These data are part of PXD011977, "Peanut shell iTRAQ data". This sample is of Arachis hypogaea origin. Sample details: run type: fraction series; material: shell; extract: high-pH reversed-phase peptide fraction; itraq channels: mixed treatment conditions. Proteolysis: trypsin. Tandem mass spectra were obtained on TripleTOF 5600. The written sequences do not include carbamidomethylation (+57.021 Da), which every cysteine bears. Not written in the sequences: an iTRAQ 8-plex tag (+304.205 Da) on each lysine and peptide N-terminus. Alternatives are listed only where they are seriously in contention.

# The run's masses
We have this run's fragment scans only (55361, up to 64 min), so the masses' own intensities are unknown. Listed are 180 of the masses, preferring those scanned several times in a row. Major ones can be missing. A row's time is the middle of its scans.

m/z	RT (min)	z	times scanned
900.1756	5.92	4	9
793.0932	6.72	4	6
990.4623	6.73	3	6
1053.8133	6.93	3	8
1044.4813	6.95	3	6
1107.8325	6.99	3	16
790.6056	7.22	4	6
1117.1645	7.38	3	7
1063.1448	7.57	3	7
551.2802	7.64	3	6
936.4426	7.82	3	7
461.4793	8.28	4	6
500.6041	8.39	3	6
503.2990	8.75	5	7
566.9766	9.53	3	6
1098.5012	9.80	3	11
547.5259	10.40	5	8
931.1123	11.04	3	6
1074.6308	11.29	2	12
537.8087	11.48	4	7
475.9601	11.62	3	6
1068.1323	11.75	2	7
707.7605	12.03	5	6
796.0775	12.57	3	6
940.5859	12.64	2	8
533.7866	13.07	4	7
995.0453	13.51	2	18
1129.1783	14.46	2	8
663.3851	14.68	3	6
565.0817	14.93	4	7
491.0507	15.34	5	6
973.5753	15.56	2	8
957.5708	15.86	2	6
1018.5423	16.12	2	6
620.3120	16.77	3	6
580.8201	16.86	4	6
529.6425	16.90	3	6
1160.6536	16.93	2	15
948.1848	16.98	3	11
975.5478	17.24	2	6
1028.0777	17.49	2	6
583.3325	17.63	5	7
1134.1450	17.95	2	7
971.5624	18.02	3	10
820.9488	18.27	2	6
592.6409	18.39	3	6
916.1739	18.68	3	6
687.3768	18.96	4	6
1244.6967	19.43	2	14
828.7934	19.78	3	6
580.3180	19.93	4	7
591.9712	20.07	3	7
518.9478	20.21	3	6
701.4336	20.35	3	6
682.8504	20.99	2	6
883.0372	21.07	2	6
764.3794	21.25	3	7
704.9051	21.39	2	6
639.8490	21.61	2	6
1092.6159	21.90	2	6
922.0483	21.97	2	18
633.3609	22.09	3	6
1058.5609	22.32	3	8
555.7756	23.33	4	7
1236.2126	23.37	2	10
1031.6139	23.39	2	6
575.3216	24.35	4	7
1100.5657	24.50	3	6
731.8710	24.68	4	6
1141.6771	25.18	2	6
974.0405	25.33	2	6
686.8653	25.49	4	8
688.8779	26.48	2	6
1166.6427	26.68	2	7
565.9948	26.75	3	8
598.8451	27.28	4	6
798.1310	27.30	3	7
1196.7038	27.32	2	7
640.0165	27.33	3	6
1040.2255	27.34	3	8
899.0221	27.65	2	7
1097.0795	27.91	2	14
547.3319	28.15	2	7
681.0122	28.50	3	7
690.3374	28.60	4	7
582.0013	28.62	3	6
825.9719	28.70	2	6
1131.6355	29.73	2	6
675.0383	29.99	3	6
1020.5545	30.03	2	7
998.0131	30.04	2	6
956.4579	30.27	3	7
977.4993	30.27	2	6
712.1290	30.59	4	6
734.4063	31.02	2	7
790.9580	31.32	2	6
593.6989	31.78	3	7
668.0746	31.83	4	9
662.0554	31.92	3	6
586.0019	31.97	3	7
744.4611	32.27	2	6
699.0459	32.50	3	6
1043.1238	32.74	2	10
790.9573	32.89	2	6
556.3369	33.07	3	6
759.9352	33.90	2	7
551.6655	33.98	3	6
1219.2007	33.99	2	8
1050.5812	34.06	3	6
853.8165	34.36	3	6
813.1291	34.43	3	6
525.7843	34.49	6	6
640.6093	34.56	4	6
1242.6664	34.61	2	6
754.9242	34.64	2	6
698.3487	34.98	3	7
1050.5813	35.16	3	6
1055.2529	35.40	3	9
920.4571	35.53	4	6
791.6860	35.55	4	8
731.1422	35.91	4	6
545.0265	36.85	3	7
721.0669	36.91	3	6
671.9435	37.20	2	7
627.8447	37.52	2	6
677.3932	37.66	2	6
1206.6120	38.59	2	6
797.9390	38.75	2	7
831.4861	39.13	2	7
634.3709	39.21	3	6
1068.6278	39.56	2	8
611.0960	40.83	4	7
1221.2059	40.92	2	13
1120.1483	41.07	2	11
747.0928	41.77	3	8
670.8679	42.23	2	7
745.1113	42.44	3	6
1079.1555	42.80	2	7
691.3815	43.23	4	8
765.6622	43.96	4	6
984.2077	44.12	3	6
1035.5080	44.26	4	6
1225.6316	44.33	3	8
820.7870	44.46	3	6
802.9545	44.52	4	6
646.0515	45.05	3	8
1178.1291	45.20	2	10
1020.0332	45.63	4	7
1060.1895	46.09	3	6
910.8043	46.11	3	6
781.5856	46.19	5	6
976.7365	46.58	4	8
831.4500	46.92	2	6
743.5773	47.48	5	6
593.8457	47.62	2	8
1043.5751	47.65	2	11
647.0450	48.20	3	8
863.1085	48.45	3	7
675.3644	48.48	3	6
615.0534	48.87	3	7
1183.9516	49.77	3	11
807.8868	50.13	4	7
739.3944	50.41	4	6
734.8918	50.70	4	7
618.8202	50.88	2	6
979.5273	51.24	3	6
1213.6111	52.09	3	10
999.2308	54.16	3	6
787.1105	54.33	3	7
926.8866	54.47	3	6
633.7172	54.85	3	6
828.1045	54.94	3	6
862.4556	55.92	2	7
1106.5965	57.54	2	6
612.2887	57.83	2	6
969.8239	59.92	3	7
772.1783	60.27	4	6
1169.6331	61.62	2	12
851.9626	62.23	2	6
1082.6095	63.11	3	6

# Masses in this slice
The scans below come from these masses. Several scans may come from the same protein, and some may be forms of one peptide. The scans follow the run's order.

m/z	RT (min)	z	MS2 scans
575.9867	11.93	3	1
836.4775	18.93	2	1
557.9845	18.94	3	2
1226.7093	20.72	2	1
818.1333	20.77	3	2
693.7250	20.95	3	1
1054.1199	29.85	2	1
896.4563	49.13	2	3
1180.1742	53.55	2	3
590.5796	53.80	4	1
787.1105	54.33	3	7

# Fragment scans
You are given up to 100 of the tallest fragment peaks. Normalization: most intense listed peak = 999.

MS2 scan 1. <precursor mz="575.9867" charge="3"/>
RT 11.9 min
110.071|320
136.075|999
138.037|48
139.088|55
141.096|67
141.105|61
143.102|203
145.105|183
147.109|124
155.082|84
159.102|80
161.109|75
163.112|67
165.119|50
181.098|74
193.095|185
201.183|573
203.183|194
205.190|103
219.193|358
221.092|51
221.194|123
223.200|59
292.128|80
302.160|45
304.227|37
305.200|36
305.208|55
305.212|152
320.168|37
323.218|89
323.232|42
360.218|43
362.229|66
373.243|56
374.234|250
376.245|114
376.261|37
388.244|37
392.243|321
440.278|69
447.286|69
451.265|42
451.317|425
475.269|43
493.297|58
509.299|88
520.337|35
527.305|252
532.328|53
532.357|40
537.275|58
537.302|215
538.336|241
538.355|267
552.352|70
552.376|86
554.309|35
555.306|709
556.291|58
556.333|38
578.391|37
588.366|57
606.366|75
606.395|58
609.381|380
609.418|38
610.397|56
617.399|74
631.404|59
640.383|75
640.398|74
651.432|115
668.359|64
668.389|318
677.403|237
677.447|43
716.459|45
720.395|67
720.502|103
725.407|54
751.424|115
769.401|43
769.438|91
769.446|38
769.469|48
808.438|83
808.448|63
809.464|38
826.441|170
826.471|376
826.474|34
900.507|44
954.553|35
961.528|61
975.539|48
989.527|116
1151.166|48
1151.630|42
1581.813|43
Peak identities:
451.317 y_1
538.355 y_2
609.381 y_3
305.200 y_3++
900.507 y_5
392.243 b_1
555.306 b_2
668.389 b_3
769.438 b_4
826.471 b_5
989.527 b_6
520.337 y_2-H2O
360.218 y_4-H2O++
537.302 b_2-H2O
751.424 b_4-H2O
808.448 b_5-H2O
527.305 a_2
640.398 a_3
961.528 a_6
193.095 internal GY-CO
221.092 internal GY
292.128 internal YQ
136.075 imm Y
305.212 intact tag
Peptide matches:
#1 SYITGYQASK (confidence 0.99)

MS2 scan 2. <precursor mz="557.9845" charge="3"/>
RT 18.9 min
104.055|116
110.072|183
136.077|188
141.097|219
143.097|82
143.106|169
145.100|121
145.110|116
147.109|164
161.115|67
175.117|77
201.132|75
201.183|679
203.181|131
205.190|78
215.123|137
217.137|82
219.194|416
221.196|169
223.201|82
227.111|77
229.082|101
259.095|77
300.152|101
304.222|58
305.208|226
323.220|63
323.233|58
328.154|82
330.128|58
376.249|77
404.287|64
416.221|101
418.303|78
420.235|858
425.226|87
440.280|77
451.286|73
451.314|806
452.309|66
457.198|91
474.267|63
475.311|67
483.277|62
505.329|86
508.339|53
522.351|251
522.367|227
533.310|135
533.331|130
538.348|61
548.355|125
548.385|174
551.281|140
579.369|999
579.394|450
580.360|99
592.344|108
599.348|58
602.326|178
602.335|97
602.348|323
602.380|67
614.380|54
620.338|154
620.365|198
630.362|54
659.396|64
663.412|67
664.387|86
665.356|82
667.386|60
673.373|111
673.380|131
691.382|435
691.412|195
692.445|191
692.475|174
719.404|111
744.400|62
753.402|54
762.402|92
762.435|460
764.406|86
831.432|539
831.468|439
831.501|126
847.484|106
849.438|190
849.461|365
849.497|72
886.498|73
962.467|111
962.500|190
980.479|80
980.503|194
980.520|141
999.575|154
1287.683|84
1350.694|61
Peak identities:
451.314 y_1
522.351 y_2
579.369 y_3
420.235 b_1
533.331 b_2
620.365 b_3
691.382 b_4
762.435 b_5
849.461 b_6
980.503 b_7
602.348 b_3-H2O
673.380 b_4-H2O
962.500 b_7-H2O
505.329 a_2
104.055 imm M
Peptide matches:
#1 DLSAASMIGAK (confidence 0.99)

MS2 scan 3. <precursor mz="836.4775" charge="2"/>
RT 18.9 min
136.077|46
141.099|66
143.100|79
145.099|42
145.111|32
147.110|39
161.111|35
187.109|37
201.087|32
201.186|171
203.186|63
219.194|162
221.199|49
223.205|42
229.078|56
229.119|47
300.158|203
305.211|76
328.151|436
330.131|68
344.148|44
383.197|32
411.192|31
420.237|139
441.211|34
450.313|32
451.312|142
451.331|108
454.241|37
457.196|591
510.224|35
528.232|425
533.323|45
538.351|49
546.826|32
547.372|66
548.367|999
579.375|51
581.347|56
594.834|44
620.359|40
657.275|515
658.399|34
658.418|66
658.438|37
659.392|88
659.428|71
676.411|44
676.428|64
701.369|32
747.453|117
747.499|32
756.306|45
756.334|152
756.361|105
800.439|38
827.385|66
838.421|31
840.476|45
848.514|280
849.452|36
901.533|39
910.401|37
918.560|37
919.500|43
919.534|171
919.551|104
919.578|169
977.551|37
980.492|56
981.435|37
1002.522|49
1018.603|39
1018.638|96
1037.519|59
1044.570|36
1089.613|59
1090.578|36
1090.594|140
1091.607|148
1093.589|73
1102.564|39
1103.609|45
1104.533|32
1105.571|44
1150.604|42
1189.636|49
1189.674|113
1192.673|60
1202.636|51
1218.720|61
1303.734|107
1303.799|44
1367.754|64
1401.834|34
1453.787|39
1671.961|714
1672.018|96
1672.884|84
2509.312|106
The same neutral mass as scan 2, in a different charge state and at about the same time. The peaks in common include that scan's b_1, b_2, b_3, b_6, b_7, y_1 and y_3.
Peak identities:
451.312 y_1
579.375 y_3
420.237 b_1
533.323 b_2
620.359 b_3
849.452 b_6
980.492 b_7
1093.589 b_8
1150.604 b_9
1671.961 parent
305.211 intact tag
Peptide matches:
#1 DLSAASMIGAK (confidence 0.90)

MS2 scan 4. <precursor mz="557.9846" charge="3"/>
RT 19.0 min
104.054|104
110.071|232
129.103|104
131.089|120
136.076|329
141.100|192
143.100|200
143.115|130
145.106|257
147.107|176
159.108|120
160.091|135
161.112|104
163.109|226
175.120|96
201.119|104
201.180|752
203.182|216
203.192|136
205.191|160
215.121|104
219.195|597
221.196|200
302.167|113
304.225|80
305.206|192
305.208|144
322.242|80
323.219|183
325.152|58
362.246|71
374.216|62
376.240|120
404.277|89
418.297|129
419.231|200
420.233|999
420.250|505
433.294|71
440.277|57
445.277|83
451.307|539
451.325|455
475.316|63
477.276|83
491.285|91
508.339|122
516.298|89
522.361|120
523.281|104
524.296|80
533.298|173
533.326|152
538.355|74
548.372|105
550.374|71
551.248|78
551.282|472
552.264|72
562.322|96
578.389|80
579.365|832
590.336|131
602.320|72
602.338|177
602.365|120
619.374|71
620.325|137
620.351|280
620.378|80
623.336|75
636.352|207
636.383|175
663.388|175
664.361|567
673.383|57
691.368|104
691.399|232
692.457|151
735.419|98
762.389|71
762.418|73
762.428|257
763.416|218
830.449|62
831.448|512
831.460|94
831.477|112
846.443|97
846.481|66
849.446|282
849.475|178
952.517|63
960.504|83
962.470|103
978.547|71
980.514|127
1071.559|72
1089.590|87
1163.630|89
Same precursor as scan 2 and at about the same time. The peaks in common include scan 2's b_2, b_3, b_4, b_5, b_6, b_7, y_1 and y_2.
Peak identities:
451.325 y_1
522.361 y_2
692.457 y_4
491.285 y_7++
420.233 b_1
533.326 b_2
620.351 b_3
691.399 b_4
762.428 b_5
849.475 b_6
980.514 b_7
602.338 b_3-H2O
673.383 b_4-H2O
831.448 b_6-H2O
952.517 a_7
104.054 imm M
Peptide matches:
#1 DLSAASMIGAK (confidence 0.99)

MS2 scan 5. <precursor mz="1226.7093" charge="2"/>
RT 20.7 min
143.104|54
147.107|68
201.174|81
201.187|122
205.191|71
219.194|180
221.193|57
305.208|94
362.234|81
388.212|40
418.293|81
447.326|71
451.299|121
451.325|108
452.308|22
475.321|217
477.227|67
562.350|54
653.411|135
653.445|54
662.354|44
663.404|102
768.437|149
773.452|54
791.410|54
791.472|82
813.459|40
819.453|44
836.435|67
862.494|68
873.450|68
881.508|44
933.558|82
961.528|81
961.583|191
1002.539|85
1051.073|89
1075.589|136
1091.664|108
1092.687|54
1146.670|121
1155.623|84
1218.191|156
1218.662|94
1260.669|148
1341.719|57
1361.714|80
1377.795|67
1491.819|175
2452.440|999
Peak identities:
451.325 y_1
653.411 y_3
768.437 y_4
881.508 y_5
1091.664 y_7
1377.795 y_10
1491.819 y_11
362.234 b_1
475.321 b_2
562.350 b_3
663.404 b_4
791.472 b_5
862.494 b_6
1075.589 b_8
1260.669 b_10
1361.714 b_11
773.452 b_5-H2O
447.326 a_2
1218.191 parent-NH3++
Peptide matches:
#1 GISTQAVNANTPILDTTK (confidence 0.99)

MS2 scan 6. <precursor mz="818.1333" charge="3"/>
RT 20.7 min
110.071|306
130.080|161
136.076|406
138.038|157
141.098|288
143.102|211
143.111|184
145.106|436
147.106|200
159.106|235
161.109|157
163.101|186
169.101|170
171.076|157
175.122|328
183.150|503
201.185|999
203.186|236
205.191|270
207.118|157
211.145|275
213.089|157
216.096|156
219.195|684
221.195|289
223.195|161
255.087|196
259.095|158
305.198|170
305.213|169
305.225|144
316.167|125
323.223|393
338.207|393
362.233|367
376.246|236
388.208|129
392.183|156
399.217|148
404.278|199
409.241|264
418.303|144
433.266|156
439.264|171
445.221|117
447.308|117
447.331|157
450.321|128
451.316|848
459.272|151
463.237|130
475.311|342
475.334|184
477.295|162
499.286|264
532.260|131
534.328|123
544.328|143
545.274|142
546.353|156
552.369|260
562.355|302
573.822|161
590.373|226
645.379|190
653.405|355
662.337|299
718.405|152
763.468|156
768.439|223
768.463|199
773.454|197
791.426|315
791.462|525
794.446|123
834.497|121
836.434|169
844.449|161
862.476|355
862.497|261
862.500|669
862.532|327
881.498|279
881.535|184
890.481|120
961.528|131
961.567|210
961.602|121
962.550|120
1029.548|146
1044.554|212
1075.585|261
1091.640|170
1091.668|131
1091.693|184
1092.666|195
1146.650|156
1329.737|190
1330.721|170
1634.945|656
The same neutral mass as scan 5, in a different charge state and at about the same time. Shared peaks include that scan's b_3, b_5, b_6, b_8, y_1, y_3, y_4 and y_7.
Peak identities:
451.316 y_1
552.369 y_2
653.405 y_3
768.439 y_4
881.535 y_5
1091.668 y_7
362.233 b_1
475.311 b_2
562.355 b_3
791.462 b_5
862.497 b_6
961.567 b_7
1075.585 b_8
1146.650 b_9
645.379 b_4-H2O
773.454 b_5-H2O
447.331 a_2
763.468 a_5
834.497 a_6
305.213 intact tag
Peptide matches:
#1 GISTQAVNANTPILDTTK (confidence 0.99)

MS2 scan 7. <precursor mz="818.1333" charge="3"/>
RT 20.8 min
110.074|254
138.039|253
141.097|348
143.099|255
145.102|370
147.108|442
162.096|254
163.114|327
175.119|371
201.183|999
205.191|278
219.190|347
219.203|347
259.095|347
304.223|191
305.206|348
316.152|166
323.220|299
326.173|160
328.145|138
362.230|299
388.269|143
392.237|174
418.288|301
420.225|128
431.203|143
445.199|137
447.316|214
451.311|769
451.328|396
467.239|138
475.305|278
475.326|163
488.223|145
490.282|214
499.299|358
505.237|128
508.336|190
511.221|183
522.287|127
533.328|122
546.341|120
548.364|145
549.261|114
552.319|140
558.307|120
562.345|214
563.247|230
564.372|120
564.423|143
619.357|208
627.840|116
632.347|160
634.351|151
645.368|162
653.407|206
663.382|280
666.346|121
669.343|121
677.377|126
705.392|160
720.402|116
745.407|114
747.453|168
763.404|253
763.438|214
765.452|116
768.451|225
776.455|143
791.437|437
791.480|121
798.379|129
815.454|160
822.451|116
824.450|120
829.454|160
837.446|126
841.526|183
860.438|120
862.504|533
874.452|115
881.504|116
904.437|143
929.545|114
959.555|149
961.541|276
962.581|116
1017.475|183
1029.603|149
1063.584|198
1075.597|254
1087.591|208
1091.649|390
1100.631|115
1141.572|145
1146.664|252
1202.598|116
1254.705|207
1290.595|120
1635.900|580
The same precursor as scan 6 and at about the same time. The peaks in common include scan 6's b_3, b_6, b_8, b_9, y_1, y_3, y_4 and y_7.
Peak identities:
451.311 y_1
653.407 y_3
768.451 y_4
881.504 y_5
1091.649 y_7
546.341 y_7++
362.230 b_1
475.326 b_2
562.345 b_3
663.382 b_4
791.437 b_5
862.504 b_6
961.541 b_7
1075.597 b_8
1146.664 b_9
645.368 y_9-NH3++
822.451 y_13-H2O++
447.316 a_2
Peptide matches:
#1 GISTQAVNANTPILDTTK (confidence 0.99)

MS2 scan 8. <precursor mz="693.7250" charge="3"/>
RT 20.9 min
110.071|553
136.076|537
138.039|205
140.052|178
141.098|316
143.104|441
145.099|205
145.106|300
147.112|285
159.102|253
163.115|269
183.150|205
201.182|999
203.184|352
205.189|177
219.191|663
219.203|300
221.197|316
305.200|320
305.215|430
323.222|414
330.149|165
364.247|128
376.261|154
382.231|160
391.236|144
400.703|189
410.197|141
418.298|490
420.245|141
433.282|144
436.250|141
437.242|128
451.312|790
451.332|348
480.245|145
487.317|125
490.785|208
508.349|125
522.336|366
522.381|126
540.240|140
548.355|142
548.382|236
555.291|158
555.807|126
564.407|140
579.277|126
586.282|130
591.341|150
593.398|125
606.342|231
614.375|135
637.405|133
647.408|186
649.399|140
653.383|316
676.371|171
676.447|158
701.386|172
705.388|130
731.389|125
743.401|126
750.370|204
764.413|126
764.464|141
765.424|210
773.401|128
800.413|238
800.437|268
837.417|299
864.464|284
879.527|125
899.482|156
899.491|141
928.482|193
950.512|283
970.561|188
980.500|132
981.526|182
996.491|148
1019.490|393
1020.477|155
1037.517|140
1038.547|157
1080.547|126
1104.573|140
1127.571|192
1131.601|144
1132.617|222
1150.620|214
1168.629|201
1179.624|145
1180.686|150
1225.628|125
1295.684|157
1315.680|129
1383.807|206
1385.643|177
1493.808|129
Peak identities:
451.312 y_1
970.561 y_6
1180.686 y_8
420.245 b_1
606.342 b_3
743.401 b_4
800.413 b_5
899.491 b_6
1295.684 b_10
110.071 imm H
305.215 intact tag
Peptide matches:
#1 DVSHGVPIDAFSVK (confidence 0.55)

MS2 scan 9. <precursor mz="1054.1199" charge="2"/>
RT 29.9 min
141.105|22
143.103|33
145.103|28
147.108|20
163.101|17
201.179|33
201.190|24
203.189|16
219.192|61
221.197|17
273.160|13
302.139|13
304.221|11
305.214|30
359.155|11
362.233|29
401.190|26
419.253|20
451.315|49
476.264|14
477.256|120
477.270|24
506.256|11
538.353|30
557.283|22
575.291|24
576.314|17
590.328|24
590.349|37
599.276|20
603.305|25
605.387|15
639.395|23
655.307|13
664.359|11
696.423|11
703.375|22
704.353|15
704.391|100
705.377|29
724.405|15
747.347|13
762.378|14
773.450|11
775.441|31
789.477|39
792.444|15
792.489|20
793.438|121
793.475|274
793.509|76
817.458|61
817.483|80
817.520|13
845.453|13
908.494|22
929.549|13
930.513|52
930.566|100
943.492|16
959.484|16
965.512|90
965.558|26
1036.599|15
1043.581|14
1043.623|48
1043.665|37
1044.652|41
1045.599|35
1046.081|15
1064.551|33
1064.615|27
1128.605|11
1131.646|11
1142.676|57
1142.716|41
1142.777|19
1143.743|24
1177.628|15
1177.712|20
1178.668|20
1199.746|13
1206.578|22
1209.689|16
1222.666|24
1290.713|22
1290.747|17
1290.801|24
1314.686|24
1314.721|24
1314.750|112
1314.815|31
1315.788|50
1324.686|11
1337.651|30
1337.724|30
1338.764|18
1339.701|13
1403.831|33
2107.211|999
Peak identities:
451.315 y_1
538.353 y_2
639.395 y_3
696.423 y_4
793.475 y_5
908.494 y_6
965.512 y_7
1290.747 y_10
1403.831 y_11
362.233 b_1
477.256 b_2
590.349 b_3
704.391 b_4
817.483 b_5
930.566 b_6
1043.623 b_7
1142.716 b_8
1199.746 b_9
1314.750 b_10
789.477 a_5
1045.599 parent-NH3++
2107.211 parent
305.214 intact tag
Peptide matches:
#1 GDINILLVGDPGTSK (confidence 0.99)

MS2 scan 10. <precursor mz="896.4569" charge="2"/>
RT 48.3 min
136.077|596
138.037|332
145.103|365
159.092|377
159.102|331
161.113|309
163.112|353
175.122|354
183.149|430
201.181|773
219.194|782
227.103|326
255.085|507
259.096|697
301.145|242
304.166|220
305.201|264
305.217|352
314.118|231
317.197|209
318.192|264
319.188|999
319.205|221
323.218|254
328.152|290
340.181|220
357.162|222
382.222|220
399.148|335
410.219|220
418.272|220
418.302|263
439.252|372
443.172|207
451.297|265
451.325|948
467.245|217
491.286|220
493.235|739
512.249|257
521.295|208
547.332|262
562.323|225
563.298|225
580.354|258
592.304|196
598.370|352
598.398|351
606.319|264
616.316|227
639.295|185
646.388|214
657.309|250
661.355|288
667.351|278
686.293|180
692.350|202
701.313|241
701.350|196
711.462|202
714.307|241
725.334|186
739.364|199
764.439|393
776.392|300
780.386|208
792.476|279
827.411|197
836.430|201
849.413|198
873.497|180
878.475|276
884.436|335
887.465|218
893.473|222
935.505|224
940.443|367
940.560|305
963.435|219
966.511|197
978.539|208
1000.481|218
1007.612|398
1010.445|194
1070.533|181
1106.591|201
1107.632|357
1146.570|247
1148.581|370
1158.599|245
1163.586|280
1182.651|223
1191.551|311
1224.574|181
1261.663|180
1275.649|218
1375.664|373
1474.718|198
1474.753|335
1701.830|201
Peak identities: none
Peptide matches: unidentified

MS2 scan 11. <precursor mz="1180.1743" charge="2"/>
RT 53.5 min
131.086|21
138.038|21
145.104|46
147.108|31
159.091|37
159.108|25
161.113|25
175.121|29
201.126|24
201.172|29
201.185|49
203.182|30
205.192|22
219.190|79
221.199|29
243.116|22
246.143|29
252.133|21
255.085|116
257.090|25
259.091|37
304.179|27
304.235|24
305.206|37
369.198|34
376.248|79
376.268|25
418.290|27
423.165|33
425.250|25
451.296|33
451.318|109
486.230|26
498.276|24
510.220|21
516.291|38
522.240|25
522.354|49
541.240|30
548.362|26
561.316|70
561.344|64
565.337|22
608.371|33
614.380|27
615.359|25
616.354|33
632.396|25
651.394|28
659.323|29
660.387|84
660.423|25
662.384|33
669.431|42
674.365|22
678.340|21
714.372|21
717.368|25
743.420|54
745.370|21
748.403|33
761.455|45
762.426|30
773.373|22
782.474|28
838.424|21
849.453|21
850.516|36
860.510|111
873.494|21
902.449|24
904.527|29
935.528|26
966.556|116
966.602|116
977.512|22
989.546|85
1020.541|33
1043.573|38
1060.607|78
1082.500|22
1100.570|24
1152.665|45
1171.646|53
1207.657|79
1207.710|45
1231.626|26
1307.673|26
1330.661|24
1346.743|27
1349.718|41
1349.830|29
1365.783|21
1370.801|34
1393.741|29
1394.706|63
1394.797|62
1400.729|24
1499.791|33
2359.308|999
Peak identities:
451.318 y_1
522.354 y_2
669.431 y_3
966.602 y_6
1152.665 y_7
1370.801 y_9
1499.791 y_10
376.248 b_1
660.387 b_4
761.455 b_5
860.510 b_6
989.546 b_7
1060.607 b_8
1207.657 b_9
1393.741 b_10
1043.573 b_8-NH3
1171.646 parent-NH3++
2359.308 parent
159.091 imm W
Peptide matches:
#1 AANVTVEAFWPSLFAK (confidence 0.99)

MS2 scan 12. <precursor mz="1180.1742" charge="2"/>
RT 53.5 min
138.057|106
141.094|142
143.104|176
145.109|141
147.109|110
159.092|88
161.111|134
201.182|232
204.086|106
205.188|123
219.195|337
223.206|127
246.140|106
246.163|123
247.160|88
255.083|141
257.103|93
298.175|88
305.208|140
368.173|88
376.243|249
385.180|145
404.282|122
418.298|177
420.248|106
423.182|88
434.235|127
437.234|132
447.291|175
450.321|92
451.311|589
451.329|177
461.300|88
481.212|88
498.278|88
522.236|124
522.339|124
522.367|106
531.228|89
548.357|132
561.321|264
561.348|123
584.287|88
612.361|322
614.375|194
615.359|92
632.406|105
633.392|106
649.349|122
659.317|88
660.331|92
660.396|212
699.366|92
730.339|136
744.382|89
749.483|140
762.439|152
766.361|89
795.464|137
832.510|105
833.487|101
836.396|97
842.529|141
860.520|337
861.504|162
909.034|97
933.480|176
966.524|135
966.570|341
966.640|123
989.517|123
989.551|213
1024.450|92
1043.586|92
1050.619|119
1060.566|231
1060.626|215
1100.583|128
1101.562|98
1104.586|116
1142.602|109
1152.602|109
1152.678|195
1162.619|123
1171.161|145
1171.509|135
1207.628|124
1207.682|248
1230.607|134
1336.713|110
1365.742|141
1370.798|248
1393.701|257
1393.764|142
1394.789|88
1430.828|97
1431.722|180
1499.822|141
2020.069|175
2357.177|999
The same precursor as scan 11 and at about the same time. Recurring here: that scan's b_6, b_7, b_9, b_10, y_1, y_7, y_9 and y_10.
Peak identities:
451.311 y_1
1152.678 y_7
1370.798 y_9
1499.822 y_10
376.243 b_1
447.291 b_2
561.321 b_3
660.396 b_4
860.520 b_6
989.551 b_7
1207.682 b_9
1393.764 b_10
1043.586 b_8-NH3
632.406 a_4
1365.742 a_10
1171.161 parent-H2O++
298.175 internal PSL
159.092 imm W
Peptide matches:
#1 AANVTVEAFWPSLFAK (confidence 0.99)

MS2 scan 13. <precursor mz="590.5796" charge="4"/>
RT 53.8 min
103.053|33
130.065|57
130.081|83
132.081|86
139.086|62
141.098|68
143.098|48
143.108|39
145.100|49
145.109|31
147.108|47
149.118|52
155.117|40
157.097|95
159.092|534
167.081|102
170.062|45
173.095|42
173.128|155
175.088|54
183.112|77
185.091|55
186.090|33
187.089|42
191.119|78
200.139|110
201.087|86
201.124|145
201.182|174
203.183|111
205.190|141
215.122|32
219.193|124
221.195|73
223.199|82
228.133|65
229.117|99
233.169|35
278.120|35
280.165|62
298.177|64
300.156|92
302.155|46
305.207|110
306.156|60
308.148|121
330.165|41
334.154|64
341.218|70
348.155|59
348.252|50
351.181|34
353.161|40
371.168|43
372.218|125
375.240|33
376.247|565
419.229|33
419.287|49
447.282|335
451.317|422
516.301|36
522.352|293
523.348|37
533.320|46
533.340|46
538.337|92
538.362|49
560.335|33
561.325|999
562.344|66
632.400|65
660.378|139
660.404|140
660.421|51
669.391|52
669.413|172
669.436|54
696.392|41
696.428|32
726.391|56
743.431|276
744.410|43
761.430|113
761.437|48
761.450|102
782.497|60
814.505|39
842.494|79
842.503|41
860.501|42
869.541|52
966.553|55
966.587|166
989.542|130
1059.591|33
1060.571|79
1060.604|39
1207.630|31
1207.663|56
Same neutral mass as scan 12, at another charge and at about the same time. Shared peaks include scan 12's b_1, b_2, b_3, b_4, b_6, b_7, b_9 and y_1.
Peak identities:
451.317 y_1
522.352 y_2
669.413 y_3
782.497 y_4
869.541 y_5
966.587 y_6
376.247 b_1
447.282 b_2
561.325 b_3
660.404 b_4
761.450 b_5
860.501 b_6
989.542 b_7
1060.604 b_8
1207.663 b_9
743.431 b_5-H2O
744.410 b_5-NH3
842.503 b_6-H2O
348.252 a_1
419.287 a_2
533.340 a_3
632.400 a_4
157.097 internal PS-CO
167.081 internal PS-H2O
173.128 internal VT-CO
183.112 internal VT-H2O
185.091 internal PS
201.087 internal EA
201.124 internal VT
229.117 internal VE
280.165 internal PSL-H2O
298.177 internal PSL
300.156 internal VEA
306.156 internal FW-CO
330.165 internal TVE
334.154 internal FW
348.155 internal EAF
353.161 internal WPS-H2O
371.168 internal WPS
419.229 internal SLFA
159.092 imm W
Peptide matches:
#1 AANVTVEAFWPSLFAK (confidence 0.99)

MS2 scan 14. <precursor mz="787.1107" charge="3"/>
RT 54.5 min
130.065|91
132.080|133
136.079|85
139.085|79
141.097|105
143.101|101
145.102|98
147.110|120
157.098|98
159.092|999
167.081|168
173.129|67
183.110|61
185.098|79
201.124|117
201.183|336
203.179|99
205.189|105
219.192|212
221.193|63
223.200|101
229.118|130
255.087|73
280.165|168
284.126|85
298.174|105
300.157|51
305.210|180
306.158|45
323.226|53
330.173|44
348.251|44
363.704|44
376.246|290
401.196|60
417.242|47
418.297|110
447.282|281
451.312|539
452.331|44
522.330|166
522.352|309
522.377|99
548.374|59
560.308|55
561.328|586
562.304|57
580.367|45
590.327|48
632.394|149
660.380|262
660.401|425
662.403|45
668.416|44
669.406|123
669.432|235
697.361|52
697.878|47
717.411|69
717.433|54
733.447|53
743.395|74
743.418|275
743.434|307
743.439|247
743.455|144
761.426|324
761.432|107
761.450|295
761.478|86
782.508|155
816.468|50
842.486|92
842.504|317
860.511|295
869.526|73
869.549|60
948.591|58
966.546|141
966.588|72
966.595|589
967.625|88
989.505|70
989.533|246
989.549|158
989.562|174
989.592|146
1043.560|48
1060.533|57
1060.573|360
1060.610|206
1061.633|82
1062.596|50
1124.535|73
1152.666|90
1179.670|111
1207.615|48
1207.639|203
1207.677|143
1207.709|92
The same neutral mass as scan 13, in a different charge state. Recurring here: that scan's b_7, b_8, b_9, y_1, y_2, y_4, y_5 and y_6.
Peak identities:
451.312 y_1
522.352 y_2
669.432 y_3
782.508 y_4
869.549 y_5
966.595 y_6
1152.666 y_7
376.246 b_1
447.282 b_2
561.328 b_3
660.401 b_4
761.450 b_5
860.511 b_6
989.562 b_7
1060.610 b_8
1207.677 b_9
948.591 y_6-H2O
743.434 b_5-H2O
842.504 b_6-H2O
1043.560 b_8-NH3
348.251 a_1
733.447 a_5
1179.670 a_9
173.129 internal VT-CO
201.124 internal VT
229.118 internal VE
280.165 internal PSL-H2O
298.174 internal PSL
300.157 internal VEA
159.092 imm W
Peptide matches:
#1 AANVTVEAFWPSLFAK (confidence 0.99)

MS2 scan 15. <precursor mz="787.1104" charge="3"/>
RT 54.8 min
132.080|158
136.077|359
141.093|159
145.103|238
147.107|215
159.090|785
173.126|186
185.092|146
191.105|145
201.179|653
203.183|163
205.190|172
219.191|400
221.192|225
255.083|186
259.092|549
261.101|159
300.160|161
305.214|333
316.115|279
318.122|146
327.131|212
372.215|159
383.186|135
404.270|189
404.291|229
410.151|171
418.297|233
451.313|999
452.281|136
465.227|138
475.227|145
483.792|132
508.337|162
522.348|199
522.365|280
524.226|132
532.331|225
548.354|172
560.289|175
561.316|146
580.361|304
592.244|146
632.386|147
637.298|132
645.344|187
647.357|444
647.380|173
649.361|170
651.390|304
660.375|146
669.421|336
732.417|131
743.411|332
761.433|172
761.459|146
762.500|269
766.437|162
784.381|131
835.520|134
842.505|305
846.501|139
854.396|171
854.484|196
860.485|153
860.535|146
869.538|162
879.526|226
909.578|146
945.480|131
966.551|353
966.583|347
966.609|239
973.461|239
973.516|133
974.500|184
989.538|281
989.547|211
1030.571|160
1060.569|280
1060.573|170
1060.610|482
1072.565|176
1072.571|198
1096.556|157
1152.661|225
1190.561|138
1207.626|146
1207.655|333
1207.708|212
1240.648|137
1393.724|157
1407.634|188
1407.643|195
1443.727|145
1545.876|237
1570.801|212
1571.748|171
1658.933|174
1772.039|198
Same precursor as scan 14 and at about the same time. Recurring here: scan 14's b_7, b_9, y_1, y_2, y_3, y_5, y_6 and y_7.
Peak identities:
451.313 y_1
522.348 y_2
669.421 y_3
869.538 y_5
966.583 y_6
483.792 y_6++
1152.661 y_7
561.316 b_3
761.433 b_5
989.547 b_7
1060.573 b_8
1207.655 b_9
1393.724 b_10
842.505 b_6-H2O
159.090 imm W
Peptide matches:
#1 AANVTVEAFWPSLFAK (confidence 0.99)

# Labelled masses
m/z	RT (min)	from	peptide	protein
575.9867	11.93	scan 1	SYITGYQASK	Translation elongation factor EF1B beta/delta subunit guanine nucleotide exchange domain-containing protein (A0A444XCY9)
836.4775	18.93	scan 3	DLSAASMIGAK	alpha-galactosidase (A0A444ZU63)
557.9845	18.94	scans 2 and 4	DLSAASMIGAK	alpha-galactosidase (A0A444ZU63)
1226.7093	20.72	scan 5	GISTQAVNANTPILDTTK	alpha-galactosidase (A0A444ZU63)
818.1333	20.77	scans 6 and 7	GISTQAVNANTPILDTTK	alpha-galactosidase (A0A444ZU63)
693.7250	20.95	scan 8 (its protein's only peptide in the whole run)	DVSHGVPIDAFSVK (uncertain)	Splicing factor Cactin (A0A445E7I9), if the peptide is right (rests on one peptide)
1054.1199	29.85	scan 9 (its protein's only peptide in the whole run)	GDINILLVGDPGTSK	DNA replication licensing factor MCM4 (A0A445E2W4) (rests on one peptide)
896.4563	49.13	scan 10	not assigned	-
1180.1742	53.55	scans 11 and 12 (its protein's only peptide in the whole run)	AANVTVEAFWPSLFAK	60S acidic ribosomal protein (A0A445B6A4) (rests on one peptide)
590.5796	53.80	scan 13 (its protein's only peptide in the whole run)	AANVTVEAFWPSLFAK	60S acidic ribosomal protein (A0A445B6A4) (rests on one peptide)
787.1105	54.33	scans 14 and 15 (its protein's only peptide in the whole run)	AANVTVEAFWPSLFAK	60S acidic ribosomal protein (A0A445B6A4) (rests on one peptide)

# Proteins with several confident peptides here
- Scans 2, 3, 4, 5, 6 and 7: 2 peptides of alpha-galactosidase (Ahy_B03g062306, A0A444ZU63). These scans cover residues 175-192 and 327-337 of its 630 residues.